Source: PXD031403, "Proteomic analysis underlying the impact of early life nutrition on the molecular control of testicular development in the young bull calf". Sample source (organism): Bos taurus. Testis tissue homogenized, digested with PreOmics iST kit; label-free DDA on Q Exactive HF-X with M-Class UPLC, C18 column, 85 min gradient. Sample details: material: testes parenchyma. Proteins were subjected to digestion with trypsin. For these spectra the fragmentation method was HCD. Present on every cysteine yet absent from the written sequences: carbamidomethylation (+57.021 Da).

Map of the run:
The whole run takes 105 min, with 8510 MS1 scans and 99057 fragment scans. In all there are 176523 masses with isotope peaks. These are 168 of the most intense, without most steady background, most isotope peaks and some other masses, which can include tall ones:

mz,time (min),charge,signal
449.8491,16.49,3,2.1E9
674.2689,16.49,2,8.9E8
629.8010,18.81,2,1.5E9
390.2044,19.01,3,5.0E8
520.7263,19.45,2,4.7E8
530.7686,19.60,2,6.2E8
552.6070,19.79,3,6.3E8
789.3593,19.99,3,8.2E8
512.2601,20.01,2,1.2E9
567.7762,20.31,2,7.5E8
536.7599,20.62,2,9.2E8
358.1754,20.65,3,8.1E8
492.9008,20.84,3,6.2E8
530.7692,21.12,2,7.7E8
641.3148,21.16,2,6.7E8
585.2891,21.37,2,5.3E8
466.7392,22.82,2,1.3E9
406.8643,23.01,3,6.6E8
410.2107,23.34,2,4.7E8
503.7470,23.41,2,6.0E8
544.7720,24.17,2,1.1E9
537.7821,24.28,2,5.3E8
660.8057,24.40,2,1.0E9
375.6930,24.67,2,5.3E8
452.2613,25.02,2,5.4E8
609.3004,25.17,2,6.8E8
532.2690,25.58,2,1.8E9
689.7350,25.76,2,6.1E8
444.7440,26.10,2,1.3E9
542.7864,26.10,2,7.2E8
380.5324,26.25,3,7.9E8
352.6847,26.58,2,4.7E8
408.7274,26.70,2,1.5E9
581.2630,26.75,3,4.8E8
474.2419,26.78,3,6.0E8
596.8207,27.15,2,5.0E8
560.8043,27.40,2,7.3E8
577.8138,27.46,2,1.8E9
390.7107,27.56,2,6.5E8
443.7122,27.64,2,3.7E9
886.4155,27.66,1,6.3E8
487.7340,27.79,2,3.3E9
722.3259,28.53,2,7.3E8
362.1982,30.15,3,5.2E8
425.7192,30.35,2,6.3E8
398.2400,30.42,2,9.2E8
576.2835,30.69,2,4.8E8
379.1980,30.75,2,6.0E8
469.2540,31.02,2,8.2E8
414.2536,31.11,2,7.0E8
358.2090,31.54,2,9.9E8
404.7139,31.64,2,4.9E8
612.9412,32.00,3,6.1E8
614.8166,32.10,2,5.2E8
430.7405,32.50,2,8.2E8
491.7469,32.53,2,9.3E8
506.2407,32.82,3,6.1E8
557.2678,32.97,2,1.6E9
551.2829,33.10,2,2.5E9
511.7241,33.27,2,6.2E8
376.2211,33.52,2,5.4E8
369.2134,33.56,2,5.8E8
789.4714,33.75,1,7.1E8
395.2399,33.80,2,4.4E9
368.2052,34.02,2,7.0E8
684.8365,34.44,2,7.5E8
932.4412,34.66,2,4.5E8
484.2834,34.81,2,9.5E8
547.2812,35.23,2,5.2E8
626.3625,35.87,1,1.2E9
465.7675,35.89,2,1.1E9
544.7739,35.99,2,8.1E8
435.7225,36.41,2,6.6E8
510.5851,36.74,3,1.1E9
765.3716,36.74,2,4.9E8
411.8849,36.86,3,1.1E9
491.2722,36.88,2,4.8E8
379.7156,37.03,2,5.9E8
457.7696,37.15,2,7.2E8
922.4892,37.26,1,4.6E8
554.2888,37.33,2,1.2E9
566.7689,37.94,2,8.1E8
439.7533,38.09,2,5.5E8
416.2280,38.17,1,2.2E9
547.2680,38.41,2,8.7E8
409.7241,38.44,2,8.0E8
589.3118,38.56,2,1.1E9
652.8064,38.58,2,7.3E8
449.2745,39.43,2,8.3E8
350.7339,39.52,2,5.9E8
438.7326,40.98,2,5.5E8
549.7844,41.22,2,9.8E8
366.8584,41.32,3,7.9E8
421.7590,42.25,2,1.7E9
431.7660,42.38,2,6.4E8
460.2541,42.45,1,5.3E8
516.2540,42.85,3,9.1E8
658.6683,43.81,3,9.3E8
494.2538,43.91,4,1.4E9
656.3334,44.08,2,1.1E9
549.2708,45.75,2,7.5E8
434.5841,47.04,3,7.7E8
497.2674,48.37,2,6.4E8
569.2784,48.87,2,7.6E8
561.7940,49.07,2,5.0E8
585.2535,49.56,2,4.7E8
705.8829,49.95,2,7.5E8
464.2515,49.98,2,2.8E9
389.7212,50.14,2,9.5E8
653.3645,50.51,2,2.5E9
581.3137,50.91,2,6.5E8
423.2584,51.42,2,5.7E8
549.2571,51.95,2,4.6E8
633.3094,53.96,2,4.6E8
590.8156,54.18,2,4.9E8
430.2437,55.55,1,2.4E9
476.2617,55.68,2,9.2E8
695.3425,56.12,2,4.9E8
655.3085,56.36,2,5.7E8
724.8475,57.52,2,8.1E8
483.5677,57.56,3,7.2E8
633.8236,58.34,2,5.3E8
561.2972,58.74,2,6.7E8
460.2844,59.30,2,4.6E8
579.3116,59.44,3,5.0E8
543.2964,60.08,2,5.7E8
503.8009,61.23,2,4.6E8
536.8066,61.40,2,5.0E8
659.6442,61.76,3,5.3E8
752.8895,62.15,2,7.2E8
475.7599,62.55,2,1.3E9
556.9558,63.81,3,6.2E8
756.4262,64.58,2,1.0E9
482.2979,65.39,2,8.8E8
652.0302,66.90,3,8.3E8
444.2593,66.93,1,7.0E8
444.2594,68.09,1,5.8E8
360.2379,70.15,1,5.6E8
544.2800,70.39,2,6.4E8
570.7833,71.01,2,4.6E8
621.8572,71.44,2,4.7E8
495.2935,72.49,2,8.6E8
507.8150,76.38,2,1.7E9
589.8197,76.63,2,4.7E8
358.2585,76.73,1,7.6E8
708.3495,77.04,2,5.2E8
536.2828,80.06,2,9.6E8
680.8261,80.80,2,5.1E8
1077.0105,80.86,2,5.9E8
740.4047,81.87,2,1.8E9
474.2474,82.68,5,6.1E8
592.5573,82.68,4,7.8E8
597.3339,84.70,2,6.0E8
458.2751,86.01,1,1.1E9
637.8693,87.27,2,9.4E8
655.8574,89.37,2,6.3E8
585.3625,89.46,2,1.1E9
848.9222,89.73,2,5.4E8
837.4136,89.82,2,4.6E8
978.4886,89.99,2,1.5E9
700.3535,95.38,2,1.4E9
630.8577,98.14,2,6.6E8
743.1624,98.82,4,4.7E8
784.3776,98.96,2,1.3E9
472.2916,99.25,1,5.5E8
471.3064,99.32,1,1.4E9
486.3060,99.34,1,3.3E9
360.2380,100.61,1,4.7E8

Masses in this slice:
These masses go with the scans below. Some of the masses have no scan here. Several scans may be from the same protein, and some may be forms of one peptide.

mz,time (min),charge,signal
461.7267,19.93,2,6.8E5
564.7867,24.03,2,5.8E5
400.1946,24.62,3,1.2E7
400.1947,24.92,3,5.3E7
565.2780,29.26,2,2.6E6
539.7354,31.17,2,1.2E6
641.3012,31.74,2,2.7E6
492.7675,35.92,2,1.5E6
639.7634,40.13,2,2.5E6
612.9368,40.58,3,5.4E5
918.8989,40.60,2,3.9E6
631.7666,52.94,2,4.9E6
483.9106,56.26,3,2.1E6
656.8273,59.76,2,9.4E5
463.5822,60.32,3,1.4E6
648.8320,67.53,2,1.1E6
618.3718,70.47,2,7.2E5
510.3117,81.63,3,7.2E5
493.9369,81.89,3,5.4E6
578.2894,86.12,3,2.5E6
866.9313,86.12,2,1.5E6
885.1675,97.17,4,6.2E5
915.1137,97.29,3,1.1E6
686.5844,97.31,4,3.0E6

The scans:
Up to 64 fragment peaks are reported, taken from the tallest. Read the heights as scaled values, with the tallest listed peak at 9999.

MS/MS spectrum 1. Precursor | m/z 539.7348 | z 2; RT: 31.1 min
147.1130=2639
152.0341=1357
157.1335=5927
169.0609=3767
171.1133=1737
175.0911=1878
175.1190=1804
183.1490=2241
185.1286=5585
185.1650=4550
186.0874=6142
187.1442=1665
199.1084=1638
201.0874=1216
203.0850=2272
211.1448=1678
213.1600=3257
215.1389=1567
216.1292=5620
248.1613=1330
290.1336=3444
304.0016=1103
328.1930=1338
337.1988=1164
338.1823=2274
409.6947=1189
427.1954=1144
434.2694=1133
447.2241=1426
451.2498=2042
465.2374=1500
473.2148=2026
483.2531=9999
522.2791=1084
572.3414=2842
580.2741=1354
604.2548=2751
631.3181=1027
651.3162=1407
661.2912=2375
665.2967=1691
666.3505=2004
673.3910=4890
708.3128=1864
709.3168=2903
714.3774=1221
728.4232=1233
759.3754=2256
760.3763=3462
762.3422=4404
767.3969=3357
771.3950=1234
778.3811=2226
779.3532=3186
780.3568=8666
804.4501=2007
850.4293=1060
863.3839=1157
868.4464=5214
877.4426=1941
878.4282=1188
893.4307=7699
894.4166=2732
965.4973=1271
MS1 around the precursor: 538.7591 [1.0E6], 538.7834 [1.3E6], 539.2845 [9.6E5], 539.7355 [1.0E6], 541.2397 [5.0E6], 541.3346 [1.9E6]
Suggested sequence: GQMTSFHPSS (confidence 0.90)
Peak identities:
ion	m/z
b2	186.0874
y7	762.3422
b2-NH3	169.0609
y3	290.1336
y6	661.2912
y4	427.1954

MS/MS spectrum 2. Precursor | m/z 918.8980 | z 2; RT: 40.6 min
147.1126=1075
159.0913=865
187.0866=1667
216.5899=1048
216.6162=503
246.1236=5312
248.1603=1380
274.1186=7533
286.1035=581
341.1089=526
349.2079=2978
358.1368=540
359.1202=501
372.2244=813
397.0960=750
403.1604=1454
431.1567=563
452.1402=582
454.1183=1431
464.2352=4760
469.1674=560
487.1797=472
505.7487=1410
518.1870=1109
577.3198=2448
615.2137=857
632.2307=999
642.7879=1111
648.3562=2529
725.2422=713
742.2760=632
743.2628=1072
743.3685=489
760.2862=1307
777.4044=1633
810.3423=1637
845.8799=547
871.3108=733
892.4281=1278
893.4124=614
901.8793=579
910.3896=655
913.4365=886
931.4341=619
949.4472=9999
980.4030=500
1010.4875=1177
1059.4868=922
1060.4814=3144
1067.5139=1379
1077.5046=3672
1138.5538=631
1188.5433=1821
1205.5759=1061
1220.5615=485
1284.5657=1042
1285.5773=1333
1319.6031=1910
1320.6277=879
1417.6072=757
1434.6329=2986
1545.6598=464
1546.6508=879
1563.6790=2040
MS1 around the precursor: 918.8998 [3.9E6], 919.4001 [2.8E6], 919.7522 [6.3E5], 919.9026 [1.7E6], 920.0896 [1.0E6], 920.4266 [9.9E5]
Suggested sequence: SWEDNQQGDEALDTTK (confidence 0.99)
Peak identities:
ion	m/z
y9	949.4472
b2	274.1186
a2	246.1236
y4	464.2352
y10	1077.5046
y10-NH3	1060.4814
y13	1434.6329
y3	349.2079
y6	648.3562
y5	577.3198
y14	1563.6790
y12	1319.6031
y11-NH3	1188.5433
y7	777.4044
b3	403.1604
y2	248.1603
b6	760.2862
y8	892.4281
b4	518.1870
y1	147.1126
b6-NH3	743.2628
b5	632.2307
y10-H2O	1059.4868
y14-NH3	1546.6508
imm W	159.0913
y13-NH3	1417.6072
parent-NH3²⁺	910.3896
b6-H2O	742.2760
y9-H2O	931.4341
internal WED	431.1567
internal DNQ	358.1368
internal EDN-H2O	341.1089
internal EDN	359.1202
internal EDNQ	487.1797
y14-H2O	1545.6598

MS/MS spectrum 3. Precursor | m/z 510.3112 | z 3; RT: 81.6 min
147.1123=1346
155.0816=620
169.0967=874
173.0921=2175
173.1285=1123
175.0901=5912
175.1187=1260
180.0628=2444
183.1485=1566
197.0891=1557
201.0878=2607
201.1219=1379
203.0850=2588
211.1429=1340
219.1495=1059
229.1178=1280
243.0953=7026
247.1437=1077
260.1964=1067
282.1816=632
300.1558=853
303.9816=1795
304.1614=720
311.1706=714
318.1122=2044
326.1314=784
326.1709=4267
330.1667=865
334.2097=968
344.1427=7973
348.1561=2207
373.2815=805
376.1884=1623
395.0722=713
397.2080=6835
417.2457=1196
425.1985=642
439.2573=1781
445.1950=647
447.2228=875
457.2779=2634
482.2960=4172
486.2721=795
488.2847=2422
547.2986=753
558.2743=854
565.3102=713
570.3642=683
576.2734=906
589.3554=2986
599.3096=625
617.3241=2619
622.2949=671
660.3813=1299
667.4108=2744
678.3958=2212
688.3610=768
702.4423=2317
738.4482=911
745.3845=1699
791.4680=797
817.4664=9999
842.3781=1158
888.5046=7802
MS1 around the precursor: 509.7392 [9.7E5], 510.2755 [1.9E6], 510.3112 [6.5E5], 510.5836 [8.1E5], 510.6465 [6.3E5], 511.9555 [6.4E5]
Suggested sequence: VHGALSLLAPLPAAAK (confidence 0.90)
Peak identities:
ion	m/z
y7	667.4108
y5	457.2779
b7	678.3958
y2-NH3	201.1219
y1	147.1123
b7-H2O	660.3813
y7²⁺	334.2097
y8	738.4482
b8	791.4680
b6-H2O	547.2986
b6	565.3102
y6	570.3642
Another precursor seems to contribute: VGGHAAEYGAEALER/3 at m/z 510.58, with y1 175.1187, y2 304.1614, y3 417.2457, y4 488.2847, y5 617.3241, b7 622.2949, y6 688.3610, y7 745.3845, b9 842.3781

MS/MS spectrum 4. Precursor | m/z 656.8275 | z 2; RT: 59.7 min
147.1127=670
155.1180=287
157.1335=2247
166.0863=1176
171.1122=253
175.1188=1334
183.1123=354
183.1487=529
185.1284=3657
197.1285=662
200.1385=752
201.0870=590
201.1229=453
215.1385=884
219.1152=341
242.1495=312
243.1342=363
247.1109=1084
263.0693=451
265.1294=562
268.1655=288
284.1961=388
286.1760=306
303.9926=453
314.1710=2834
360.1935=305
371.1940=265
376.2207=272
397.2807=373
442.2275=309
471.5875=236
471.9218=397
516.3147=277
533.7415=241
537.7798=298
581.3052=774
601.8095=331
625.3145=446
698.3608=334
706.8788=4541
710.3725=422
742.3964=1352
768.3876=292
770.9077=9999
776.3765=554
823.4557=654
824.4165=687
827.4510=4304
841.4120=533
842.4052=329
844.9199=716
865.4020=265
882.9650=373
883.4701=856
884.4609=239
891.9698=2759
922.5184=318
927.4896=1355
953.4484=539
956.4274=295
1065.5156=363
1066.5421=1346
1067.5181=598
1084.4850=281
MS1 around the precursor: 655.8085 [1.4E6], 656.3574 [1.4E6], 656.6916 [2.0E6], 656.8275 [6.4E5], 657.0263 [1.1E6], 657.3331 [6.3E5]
Suggested sequence: VM[Oxidation]LESFVDTQK (confidence 0.90)
Peak identities:
ion	m/z
y9	1066.5421
b2	247.1109
y7	824.4165
y1	147.1127
y8	953.4484
b2-CH4SO	183.1123
a2	219.1152
b3	360.1935
y3	376.2207

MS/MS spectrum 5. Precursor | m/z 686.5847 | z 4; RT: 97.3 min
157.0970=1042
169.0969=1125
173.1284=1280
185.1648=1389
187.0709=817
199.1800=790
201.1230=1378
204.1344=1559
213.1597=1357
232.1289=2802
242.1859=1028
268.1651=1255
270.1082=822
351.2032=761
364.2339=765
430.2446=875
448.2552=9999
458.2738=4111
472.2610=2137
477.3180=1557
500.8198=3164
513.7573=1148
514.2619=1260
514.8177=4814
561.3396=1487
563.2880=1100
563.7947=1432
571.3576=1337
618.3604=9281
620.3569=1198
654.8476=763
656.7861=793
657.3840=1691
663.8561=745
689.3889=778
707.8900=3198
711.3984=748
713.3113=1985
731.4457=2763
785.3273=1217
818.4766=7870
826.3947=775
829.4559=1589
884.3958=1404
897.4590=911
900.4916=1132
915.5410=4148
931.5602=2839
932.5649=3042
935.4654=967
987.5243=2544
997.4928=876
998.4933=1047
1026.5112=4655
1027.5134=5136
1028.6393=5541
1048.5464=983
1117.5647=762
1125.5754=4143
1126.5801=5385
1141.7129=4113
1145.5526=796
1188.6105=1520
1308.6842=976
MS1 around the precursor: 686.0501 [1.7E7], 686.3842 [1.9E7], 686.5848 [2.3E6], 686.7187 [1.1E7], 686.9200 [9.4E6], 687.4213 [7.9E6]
Suggested sequence: NGANEGFHEAVGEIMSLSAATPHYLK (confidence 0.90)
Peak identities:
ion	m/z
y19²⁺	1027.5134
y9	987.5243
b14²⁺	713.3113
y5	657.3840
y7	829.4559
y8	900.4916
b13²⁺	656.7861
Another precursor seems to contribute: KLPGDVTEGEVISLGLPFGK/3 at m/z 686.05, with y2 204.1344, b2 242.1859, y3 351.2032, y4 448.2552, y5 561.3396, y6 618.3604, b7 711.3984, y7 731.4457, y8 818.4766, y9 931.5602, b10 1026.5112, b11 1125.5754

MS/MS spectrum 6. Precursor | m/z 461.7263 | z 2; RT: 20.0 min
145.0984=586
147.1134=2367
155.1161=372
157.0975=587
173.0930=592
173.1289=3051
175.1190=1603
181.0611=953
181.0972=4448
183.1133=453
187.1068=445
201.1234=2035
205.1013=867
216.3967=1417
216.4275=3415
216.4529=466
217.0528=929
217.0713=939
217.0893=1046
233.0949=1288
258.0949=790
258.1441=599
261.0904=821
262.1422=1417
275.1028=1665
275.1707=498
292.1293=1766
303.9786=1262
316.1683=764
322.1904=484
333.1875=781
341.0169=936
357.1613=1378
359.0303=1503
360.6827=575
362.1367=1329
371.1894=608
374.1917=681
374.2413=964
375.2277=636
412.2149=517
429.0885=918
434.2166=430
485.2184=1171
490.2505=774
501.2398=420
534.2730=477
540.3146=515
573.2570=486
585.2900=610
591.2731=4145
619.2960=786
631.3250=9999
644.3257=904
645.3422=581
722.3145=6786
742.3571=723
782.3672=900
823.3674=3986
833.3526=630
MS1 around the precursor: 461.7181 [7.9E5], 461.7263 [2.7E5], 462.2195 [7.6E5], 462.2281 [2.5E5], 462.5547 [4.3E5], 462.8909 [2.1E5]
Suggested sequence: YQPCVQK (confidence 0.98)
Peak identities:
ion	m/z
y5	631.3250
y1	147.1134
b2	292.1293
b2-NH3	275.1028
internal PCV	357.1613
internal QPCV	485.2184
y3	374.2413
y5²⁺	316.1683
y6-NH3	742.3571
y2-NH3	258.1441
y2	275.1707
y4	534.2730

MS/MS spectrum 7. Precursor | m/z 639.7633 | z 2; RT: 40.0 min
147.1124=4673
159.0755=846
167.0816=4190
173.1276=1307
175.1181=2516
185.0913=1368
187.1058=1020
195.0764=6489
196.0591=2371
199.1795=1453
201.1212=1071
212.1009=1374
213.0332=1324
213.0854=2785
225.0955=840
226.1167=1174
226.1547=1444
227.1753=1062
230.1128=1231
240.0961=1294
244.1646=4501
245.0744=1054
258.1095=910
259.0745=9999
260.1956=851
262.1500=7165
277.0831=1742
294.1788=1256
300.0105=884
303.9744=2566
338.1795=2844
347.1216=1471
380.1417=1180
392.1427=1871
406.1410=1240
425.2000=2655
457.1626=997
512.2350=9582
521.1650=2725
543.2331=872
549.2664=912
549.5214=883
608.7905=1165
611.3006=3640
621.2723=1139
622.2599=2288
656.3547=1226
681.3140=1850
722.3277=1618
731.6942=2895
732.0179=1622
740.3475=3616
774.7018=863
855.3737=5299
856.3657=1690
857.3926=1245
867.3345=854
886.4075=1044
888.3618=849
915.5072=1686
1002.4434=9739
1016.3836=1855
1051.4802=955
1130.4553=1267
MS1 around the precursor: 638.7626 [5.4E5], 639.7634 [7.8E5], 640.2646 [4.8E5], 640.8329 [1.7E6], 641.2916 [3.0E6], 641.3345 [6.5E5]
Suggested sequence: EM[Oxidation]FDEVSYDK (confidence 0.99)
Peak identities:
ion	m/z
b2-H2O	259.0745
y8	1002.4434
y4	512.2350
y7	855.3737
y1	147.1124
y5	611.3006
y6	740.3475
b2-CH4SO	213.0854
b4-H2O	521.1650
y3	425.2000
internal FDE	392.1427
b2	277.0831
y6-H2O	722.3277
b3-H2O	406.1410

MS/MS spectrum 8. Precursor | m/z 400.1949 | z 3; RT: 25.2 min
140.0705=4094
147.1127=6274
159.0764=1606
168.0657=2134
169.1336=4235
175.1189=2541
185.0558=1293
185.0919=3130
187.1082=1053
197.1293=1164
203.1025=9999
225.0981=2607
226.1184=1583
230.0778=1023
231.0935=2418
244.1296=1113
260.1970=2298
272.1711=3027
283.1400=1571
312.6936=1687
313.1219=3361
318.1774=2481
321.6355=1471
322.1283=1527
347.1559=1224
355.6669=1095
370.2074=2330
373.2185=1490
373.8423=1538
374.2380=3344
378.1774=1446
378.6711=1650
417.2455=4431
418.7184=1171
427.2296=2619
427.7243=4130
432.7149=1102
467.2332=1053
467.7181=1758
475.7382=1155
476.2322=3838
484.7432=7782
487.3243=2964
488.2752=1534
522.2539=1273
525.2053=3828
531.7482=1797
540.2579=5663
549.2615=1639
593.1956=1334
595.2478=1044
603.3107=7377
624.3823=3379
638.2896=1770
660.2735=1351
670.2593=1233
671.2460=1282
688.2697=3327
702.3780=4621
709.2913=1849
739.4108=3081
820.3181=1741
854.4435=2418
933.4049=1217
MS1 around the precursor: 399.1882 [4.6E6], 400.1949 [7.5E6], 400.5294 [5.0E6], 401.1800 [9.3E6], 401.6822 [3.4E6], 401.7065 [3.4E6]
Suggested sequence: TENN[Deamidated]DHINLK (confidence 0.65); else TEN[Deamidated]NDHINLK (confidence 0.30)
Peak identities (best match):
ion	m/z
a2	203.1025
y8²⁺	484.7432
y1	147.1127
y9-H2O²⁺	540.2579
y7²⁺	427.7243
y8-NH3²⁺	476.2322
y5	624.3823
y3	374.2380
y6	739.4108
y4	487.3243
b2	231.0935
y7	854.4435
y6²⁺	370.2074
y2	260.1970
y5²⁺	312.6936
y9²⁺	549.2615
y7-H2O²⁺	418.7184
y8-H2O²⁺	475.7382
internal NN[Deamidated]	230.0778

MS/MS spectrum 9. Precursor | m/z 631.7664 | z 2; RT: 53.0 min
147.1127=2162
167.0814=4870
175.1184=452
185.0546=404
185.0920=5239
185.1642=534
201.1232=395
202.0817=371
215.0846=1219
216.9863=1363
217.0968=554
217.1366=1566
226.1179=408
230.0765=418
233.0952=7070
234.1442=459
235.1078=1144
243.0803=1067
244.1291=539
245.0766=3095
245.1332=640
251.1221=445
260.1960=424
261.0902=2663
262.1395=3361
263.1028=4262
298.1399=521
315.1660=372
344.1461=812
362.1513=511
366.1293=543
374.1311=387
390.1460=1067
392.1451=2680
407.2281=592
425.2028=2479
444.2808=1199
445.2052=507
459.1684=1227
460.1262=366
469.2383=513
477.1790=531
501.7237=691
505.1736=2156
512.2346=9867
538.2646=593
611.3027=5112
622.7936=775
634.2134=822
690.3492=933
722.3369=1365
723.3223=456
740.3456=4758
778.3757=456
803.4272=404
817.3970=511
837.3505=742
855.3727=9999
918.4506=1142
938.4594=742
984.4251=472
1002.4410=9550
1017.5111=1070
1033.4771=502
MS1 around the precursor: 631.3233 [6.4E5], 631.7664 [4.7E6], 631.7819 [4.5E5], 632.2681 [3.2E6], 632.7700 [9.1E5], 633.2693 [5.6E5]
Compared with scan 7, the neutral mass is about 15.99 Da lighter. Shared peaks include scan 7's y1, y3, y4, y5, y6, y7 and y8. Shifted by that mass: scan 7's b2 to 261.0902.
Suggested sequence: EMFDEVSYDK (confidence 0.99)
Peak identities:
ion	m/z
y7	855.3727
y4	512.2346
y8	1002.4410
a2	233.0952
y5	611.3027
y6	740.3456
internal FD	263.1028
y2	262.1395
internal DE	245.0766
internal FDE	392.1451
b2	261.0902
y3	425.2028
y1	147.1127
b4-H2O	505.1736
y6-H2O	722.3369
internal FD-CO	235.1078
b2-H2O	243.0803
b3-H2O	390.1460
b5-H2O	634.2134
internal DEV	344.1461
y8²⁺	501.7237
internal SYD	366.1293
y2-H2O	244.1291
y8-H2O	984.4251
y6-NH3	723.3223

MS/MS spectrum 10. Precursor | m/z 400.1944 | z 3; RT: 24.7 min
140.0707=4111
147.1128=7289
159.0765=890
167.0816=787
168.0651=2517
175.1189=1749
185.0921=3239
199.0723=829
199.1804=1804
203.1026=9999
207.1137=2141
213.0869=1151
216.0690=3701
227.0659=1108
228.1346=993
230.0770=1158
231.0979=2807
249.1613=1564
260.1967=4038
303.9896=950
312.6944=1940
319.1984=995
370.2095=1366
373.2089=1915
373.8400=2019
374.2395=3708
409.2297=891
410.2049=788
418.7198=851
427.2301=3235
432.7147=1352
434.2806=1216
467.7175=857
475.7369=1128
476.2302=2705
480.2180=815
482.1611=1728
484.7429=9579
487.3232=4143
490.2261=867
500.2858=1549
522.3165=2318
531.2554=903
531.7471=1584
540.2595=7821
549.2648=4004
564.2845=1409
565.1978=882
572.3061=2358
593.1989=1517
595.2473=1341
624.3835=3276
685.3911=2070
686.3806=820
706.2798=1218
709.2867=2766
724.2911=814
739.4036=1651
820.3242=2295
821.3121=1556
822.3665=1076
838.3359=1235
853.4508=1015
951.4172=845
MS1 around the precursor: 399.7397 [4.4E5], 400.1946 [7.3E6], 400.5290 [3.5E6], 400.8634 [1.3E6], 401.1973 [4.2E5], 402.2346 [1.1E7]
Suggested sequence: TEN[Deamidated]NDHINLK (confidence 0.98)
Peak identities:
ion	m/z
a2	203.1026
y8²⁺	484.7429
y9-H2O²⁺	540.2595
y1	147.1128
y4	487.3232
y2	260.1967
y9²⁺	549.2648
y3	374.2395
y5	624.3835
y7²⁺	427.2301
b2	231.0979
y8-NH3²⁺	476.2302
y5²⁺	312.6944
internal N[Deamidated]NDH	482.1611
y6	739.4036
y6²⁺	370.2095
internal N[Deamidated]N	230.0770
b2-H2O	213.0869
y8-H2O²⁺	475.7369
y7	853.4508
internal IN	228.1346
y7-NH3²⁺	418.7198
internal NDHI	480.2180

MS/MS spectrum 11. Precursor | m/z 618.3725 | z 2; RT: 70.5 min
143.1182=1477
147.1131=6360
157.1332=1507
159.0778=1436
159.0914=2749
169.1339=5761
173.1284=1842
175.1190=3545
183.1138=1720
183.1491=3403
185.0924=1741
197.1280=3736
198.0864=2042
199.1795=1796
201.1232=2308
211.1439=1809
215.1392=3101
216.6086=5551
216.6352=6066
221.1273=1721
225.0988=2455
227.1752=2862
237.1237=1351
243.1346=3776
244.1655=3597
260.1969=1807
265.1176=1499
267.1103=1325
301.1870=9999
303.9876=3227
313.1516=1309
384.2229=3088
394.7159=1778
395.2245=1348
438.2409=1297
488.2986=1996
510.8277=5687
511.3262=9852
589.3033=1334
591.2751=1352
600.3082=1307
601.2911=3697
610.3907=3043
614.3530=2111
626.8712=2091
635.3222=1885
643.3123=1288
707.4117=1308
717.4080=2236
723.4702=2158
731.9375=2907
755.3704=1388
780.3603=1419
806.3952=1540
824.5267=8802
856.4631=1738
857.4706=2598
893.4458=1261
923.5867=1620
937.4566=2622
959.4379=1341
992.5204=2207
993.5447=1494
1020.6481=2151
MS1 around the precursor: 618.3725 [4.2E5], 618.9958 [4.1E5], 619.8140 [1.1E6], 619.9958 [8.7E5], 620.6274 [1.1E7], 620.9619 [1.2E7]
Suggested sequence: GSAPVTIVPLPGK (confidence 0.99)
Peak identities:
ion	m/z
y3	301.1870
y5	511.3262
y8	824.5267
y1	147.1131
y10²⁺	510.8277
y6	610.3907
y7	723.4702
y10	1020.6481
b3-H2O	198.0864
y9	923.5867
b4	313.1516
b8-H2O	707.4117

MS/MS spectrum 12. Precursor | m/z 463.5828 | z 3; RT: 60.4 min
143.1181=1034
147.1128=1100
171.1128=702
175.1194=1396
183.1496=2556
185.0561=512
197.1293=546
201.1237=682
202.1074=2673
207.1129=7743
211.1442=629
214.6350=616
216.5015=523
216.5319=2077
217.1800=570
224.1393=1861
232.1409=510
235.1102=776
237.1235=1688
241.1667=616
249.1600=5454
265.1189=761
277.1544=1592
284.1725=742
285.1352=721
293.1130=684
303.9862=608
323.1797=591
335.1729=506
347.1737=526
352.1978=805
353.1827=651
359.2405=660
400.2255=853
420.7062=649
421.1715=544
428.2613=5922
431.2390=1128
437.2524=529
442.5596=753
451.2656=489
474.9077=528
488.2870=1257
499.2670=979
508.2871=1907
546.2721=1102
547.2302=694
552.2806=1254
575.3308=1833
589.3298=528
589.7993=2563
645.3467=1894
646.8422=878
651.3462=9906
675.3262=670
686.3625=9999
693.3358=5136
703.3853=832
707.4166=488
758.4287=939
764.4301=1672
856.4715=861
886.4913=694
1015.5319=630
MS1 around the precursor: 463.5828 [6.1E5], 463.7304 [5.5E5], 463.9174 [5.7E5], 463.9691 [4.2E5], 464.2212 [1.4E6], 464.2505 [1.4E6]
Suggested sequence: PLYEQLHAYVR (confidence 0.99)
Peak identities:
ion	m/z
y9²⁺	589.7993
a2	183.1496
y4	508.2871
y5	645.3467
y1	175.1194
y8-H2O²⁺	499.2670
y6	758.4287
y7	886.4913
y8	1015.5319
b2	211.1442
y5²⁺	323.1797
y3	437.2524

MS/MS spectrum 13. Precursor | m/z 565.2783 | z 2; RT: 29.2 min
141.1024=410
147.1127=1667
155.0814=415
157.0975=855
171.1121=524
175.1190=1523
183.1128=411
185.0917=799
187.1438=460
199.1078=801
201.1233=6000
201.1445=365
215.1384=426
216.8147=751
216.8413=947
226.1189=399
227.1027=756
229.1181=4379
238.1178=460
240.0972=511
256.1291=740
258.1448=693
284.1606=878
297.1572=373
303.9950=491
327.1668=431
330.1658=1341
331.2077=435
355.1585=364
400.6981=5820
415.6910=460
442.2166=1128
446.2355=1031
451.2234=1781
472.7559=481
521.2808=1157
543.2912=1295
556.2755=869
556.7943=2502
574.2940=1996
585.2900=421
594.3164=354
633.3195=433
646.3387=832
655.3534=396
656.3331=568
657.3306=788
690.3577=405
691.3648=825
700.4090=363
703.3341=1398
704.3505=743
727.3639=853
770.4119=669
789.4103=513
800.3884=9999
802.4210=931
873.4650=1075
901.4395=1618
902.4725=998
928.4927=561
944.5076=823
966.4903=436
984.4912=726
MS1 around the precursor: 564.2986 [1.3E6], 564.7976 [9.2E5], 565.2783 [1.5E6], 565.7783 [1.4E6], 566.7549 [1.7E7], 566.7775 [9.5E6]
Suggested sequence: DLTPEQAAER (confidence 0.99)
Peak identities:
ion	m/z
y7	800.3884
a2	201.1233
y7²⁺	400.6981
b2	229.1181
y5	574.2940
y8²⁺	451.2234
y8	901.4395
y1	175.1190
y6	703.3341
b3	330.1658
y8-H2O²⁺	442.2166
y4	446.2355
parent-H2O²⁺	556.2755
internal TP	199.1078
internal PE	227.1027
internal TP-CO	171.1121
internal LT-CO	187.1438
internal LT	215.1384
internal PEQ	355.1585

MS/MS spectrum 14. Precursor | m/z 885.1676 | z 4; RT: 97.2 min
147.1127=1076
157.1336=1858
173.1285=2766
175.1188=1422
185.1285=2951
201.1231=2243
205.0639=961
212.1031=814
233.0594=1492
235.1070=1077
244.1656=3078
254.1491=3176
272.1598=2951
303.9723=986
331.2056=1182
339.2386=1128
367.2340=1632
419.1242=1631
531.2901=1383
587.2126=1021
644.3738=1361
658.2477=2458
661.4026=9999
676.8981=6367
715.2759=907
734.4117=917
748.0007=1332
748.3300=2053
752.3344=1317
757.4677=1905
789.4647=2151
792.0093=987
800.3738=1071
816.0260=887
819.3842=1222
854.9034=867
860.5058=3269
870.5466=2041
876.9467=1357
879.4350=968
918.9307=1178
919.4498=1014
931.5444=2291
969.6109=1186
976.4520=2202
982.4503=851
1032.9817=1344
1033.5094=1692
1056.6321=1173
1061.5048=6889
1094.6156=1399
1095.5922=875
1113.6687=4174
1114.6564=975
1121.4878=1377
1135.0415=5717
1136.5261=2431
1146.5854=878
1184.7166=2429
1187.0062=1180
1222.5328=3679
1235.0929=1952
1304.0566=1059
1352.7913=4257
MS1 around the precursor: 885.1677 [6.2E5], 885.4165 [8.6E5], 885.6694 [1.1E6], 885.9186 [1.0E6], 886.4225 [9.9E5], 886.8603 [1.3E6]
Suggested sequence: VTMDDFLTAHHEMGHIQYDMAYAAQPYLLR (confidence 0.90)
Peak identities:
ion	m/z
y5	661.4026
b21²⁺	1222.5328
y7	860.5058
a2	173.1285
y8	931.5444
b2	201.1231
b9-H2O	976.4520
y6	789.4647
b19³⁺ isotope	748.3300
y1	175.1188
y9	1094.6156
b19²⁺	1121.4878
y5-NH3	644.3738
b19³⁺	748.0007
y5²⁺	331.2056
b20²⁺	1187.0062
b22²⁺	1304.0566
b17²⁺	982.4503

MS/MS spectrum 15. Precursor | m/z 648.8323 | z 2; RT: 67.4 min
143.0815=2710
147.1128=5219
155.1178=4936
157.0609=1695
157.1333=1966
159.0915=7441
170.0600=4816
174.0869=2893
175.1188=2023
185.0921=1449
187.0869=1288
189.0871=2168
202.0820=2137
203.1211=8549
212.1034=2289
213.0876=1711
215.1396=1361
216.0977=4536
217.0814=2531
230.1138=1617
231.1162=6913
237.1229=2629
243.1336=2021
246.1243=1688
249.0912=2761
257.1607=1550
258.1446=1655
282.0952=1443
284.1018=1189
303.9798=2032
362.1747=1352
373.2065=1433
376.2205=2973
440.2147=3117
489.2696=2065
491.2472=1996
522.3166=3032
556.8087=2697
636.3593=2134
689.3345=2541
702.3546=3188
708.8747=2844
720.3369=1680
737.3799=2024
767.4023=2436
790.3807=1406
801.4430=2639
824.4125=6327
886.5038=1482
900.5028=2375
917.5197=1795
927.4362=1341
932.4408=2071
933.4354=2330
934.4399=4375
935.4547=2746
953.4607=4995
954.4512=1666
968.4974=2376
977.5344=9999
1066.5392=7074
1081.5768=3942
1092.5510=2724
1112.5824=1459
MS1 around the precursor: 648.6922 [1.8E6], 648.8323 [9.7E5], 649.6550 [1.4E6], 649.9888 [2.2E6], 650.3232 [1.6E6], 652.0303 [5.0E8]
Against scan 4, the neutral mass is about 15.99 Da lighter. The peaks in common include that scan's y1, y3, y7, y8 and y9. Shifted by that mass: that scan's b2 to 231.1162.
Suggested sequence: VMLESFVDTQK (confidence 0.99)
Peak identities:
ion	m/z
a2	203.1211
y9	1066.5392
b2	231.1162
y7	824.4125
y1	147.1128
y8	953.4607
y3	376.2205
y8-H2O	935.4547
b6-H2O	689.3345
y6	737.3799
y4	491.2472
y2-NH3	258.1446
y2-H2O	257.1607
Another precursor seems to contribute: AAADSDPNLDPLMNPHIR/3 at m/z 649.65, with b2 143.0815, y1 175.1188, y4 522.3166, y5 636.3593, y6 767.4023, y8 977.5344

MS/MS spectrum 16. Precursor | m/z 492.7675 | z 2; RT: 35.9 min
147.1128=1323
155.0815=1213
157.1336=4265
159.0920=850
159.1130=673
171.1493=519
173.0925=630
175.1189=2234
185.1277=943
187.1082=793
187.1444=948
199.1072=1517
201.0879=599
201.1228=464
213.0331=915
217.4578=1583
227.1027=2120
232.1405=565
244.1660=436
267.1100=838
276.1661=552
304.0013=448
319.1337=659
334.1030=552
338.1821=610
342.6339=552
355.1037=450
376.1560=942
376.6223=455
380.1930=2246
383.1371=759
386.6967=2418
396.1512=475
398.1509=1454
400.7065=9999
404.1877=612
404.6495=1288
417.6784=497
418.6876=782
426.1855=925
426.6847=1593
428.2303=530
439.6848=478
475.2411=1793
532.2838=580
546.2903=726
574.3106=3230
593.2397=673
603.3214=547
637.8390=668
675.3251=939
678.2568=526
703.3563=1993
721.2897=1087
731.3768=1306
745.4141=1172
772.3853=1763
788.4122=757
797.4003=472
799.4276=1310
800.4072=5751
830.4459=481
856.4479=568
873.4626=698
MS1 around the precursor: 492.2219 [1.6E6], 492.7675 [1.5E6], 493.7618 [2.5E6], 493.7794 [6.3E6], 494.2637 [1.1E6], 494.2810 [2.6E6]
Suggested sequence: ALPEVHYR (confidence 0.99)
Peak identities:
ion	m/z
y6²⁺	400.7065
y6	800.4072
a2	157.1336
y4	574.3106
y1	175.1189
y5	703.3563
y3	475.2411
b2	185.1277
y2	338.1821

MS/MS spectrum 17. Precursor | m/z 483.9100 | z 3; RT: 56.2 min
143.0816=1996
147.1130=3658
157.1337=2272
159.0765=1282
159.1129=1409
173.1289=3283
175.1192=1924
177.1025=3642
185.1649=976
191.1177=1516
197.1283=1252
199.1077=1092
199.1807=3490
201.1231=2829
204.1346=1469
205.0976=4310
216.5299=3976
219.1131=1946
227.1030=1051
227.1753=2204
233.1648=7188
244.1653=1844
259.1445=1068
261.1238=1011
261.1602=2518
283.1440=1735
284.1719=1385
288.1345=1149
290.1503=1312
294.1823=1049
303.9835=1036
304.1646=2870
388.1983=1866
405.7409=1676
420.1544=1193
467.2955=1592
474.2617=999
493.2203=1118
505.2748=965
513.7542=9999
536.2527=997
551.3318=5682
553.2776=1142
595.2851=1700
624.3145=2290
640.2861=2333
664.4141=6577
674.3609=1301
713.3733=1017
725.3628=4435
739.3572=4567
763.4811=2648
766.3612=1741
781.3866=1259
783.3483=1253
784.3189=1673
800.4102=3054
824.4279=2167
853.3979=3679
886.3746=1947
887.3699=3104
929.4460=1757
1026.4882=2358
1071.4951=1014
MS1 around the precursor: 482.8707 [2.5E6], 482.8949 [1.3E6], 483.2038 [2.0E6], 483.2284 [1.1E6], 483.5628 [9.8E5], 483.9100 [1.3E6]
Suggested sequence: LFYPESAHFNPK (confidence 0.99)
Peak identities:
ion	m/z
y9²⁺	513.7542
a2	233.1648
parent²⁺	725.3628
y1	147.1130
y7	800.4102
b2	261.1602
y2	244.1653
y8	929.4460
y10²⁺	595.2851
y6	713.3733
y4	505.2748
Another precursor seems to contribute: GFVLGPIHK/2 at m/z 484.29, with b2 205.0976, y2 284.1719, b3 304.1646, y5 551.3318, y6 664.4141, y7 763.4811

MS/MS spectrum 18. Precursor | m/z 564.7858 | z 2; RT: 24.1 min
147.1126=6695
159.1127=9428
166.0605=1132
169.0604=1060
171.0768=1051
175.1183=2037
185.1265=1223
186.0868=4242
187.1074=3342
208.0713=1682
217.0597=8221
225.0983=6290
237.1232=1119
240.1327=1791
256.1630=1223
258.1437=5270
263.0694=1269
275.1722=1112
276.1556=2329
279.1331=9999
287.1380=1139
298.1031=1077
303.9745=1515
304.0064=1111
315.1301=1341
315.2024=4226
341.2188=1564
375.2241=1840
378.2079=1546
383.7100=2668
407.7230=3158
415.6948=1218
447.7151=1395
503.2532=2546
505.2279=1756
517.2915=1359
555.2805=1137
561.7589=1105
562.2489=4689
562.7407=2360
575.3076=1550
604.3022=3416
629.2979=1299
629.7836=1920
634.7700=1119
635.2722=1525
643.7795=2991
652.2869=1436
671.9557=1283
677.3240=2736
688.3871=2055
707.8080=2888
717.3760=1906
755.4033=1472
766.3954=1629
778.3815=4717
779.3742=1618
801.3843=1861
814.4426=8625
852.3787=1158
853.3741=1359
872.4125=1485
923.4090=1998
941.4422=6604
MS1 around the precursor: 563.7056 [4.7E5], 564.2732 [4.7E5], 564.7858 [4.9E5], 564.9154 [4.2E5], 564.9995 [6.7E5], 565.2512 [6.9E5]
Suggested sequence: ANEPLTSSPGR (confidence 0.99)
Peak identities:
ion	m/z
y8	814.4426
b2	186.0868
y6	604.3022
y8²⁺	407.7230
y5	503.2532
y1	175.1183
y7	717.3760
b3	315.1301
a3	287.1380
b3-NH3	298.1031
b2-NH3	169.0604

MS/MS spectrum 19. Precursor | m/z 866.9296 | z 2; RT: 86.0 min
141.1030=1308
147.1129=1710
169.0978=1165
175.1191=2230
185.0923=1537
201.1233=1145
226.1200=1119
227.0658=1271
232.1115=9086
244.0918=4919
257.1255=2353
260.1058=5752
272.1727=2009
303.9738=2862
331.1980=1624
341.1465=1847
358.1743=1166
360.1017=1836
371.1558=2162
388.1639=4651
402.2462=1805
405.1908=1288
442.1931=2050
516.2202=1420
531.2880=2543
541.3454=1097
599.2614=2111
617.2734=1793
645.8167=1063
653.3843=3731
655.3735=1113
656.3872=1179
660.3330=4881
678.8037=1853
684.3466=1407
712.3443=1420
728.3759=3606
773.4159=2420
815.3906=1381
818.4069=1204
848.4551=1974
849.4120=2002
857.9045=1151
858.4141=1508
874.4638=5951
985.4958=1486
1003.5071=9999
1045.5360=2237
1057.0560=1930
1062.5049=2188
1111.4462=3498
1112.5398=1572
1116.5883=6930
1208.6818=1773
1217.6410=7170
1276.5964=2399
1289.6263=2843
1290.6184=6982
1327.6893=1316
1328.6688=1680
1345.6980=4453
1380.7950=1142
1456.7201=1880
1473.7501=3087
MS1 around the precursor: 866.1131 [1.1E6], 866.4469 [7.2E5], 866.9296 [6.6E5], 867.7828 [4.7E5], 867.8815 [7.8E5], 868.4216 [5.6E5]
Suggested sequence: CVQQTIETIEENIR (confidence 0.99)
Peak identities:
ion	m/z
y8	1003.5071
a2	232.1115
y10	1217.6410
y9	1116.5883
y7	874.4638
b2	260.1058
internal EN	244.0918
y5	660.3330
b3	388.1639
y11	1345.6980
y12-H2O²⁺	728.3759
y12	1473.7501
y4	531.2880
y6	773.4159
internal QQ	257.1255
y1	175.1191
b5-H2O	599.2614
y12-NH3	1456.7201
y3	402.2462
b5	617.2734
y11-NH3	1328.6688
parent-NH3²⁺	858.4141
y8-H2O	985.4958
b4	516.2202
b6-H2O	712.3443
y11-H2O	1327.6893
internal QQT	358.1743

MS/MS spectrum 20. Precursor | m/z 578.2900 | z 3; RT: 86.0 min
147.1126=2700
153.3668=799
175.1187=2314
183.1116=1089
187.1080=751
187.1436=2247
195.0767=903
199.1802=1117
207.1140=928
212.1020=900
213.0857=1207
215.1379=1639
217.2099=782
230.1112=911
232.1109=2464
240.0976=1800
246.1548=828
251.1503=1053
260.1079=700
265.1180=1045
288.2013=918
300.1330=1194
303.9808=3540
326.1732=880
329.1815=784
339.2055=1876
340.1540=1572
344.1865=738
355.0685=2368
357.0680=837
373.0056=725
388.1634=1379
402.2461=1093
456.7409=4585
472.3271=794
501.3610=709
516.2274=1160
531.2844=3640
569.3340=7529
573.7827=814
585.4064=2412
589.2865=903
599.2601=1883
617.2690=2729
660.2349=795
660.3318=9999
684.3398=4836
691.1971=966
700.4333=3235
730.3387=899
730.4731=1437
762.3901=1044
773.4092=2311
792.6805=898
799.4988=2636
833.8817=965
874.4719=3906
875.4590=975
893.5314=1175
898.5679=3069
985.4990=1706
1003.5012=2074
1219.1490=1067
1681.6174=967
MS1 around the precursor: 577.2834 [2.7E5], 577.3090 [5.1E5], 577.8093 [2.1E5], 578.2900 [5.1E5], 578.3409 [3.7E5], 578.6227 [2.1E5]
The same neutral mass as scan 19, in a different charge state and at about the same time. Recurring here: scan 19's b5, y1, y3, y4, y5, y6, y7 and y8.
Suggested sequence: CVQQTIETIEENIR (confidence 0.99)
Peak identities:
ion	m/z
y5	660.3318
y7	874.4719
y4	531.2844
b5	617.2690
a2	232.1109
y1	175.1187
y6	773.4092
y8	1003.5012
b5-H2O	599.2601
y8-H2O	985.4990
b3	388.1634
b4	516.2274
y3	402.2461
y2	288.2013
b2	260.1079
Another precursor seems to contribute: QEVVDLLLAR/2 at m/z 578.34, with y2 246.1548, y5 585.4064, y6 700.4333, y7 799.4988, y8 898.5679

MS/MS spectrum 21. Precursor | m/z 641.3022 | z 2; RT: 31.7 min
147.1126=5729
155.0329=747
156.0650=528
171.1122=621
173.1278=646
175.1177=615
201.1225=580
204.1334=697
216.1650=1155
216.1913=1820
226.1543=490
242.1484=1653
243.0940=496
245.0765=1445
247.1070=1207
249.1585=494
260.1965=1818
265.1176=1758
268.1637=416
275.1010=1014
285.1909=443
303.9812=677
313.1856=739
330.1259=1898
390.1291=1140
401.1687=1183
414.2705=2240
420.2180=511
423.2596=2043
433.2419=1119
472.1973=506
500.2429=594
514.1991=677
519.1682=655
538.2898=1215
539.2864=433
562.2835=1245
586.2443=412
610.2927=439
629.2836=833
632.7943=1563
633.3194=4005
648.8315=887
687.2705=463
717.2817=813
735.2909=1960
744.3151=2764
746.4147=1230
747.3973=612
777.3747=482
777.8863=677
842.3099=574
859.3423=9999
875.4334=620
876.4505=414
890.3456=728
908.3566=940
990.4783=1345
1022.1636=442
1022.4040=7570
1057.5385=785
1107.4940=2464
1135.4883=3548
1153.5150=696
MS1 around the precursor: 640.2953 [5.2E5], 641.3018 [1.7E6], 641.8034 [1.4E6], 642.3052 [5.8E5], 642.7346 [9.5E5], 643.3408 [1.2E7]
Suggested sequence: RDEVEDDYIK (confidence 0.99)
Peak identities:
ion	m/z
b7	859.3423
b8	1022.4040
y1	147.1126
b9	1135.4883
b6	744.3151
a9	1107.4940
y3	423.2596
y2	260.1965
internal DE	245.0765
y4	538.2898
b5	629.2836
b4	500.2429
b7-NH3	842.3099

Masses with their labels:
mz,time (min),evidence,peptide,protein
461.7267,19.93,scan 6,YQPCVQK,ERAP1
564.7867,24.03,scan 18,ANEPLTSSPGR,MCM2
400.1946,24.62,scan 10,TEN[Deamidated]NDHINLK,SUMO2
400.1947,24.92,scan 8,TENN[Deamidated]DHINLK (site uncertain),SUMO2
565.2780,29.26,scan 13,DLTPEQAAER,GALT
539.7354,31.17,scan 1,GQMTSFHPSS,CHKB
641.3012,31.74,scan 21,RDEVEDDYIK,SPOCK2
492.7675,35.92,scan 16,ALPEVHYR,GALT
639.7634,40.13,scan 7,EM[Oxidation]FDEVSYDK,ERAP1
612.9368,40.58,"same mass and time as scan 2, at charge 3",SWEDNQQGDEALDTTK,SPOCK2
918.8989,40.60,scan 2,SWEDNQQGDEALDTTK,SPOCK2
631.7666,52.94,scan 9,EMFDEVSYDK,ERAP1
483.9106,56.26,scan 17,LFYPESAHFNPK,ST3GAL4
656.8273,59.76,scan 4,VM[Oxidation]LESFVDTQK,MCM2
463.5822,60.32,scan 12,PLYEQLHAYVR,ACE2
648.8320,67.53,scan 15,VMLESFVDTQK,MCM2
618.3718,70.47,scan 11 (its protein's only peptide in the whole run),GSAPVTIVPLPGK,ATF1 (rests on one peptide)
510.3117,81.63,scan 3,VHGALSLLAPLPAAAK,ZNF579
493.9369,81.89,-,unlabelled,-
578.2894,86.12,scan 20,CVQQTIETIEENIR,ERAP1
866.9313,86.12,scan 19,CVQQTIETIEENIR,ERAP1
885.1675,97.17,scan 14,VTMDDFLTAHHEMGHIQYDMAYAAQPYLLR,ACE2
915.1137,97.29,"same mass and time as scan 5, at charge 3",NGANEGFHEAVGEIMSLSAATPHYLK,ACE2
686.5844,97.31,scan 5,NGANEGFHEAVGEIMSLSAATPHYLK,ACE2

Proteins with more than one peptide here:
- Scans 2 and 21: 2 peptides of Testican-2 (SPOCK2, A0AAA9TT86). These scans cover residues 159-184 of its 521 residues.
- Scans 4, 15 and 18: 2 peptides of DNA replication licensing factor MCM2 (MCM2, A0A3Q1LHC9). These scans cover residues 19-29 and 821-831 of its 928 residues.
- Scans 5, 12 and 14: 3 peptides of Angiotensin-converting enzyme 2 (ACE2, Q58DD0). These scans cover residues 234-244 and 363-418 of its 804 residues.
- Scans 6, 7, 9, 19 and 20: 3 peptides of Aminopeptidase (ERAP1, A0AAA9S835). These scans cover residues 442-451, 751-757 and 918-931 of its 952 residues.
- Scans 13 and 16: 2 peptides of Galactose-1-phosphate uridylyltransferase (GALT, A0AAF6DM13). These scans cover residues 346-355 and 358-365 of its 377 residues.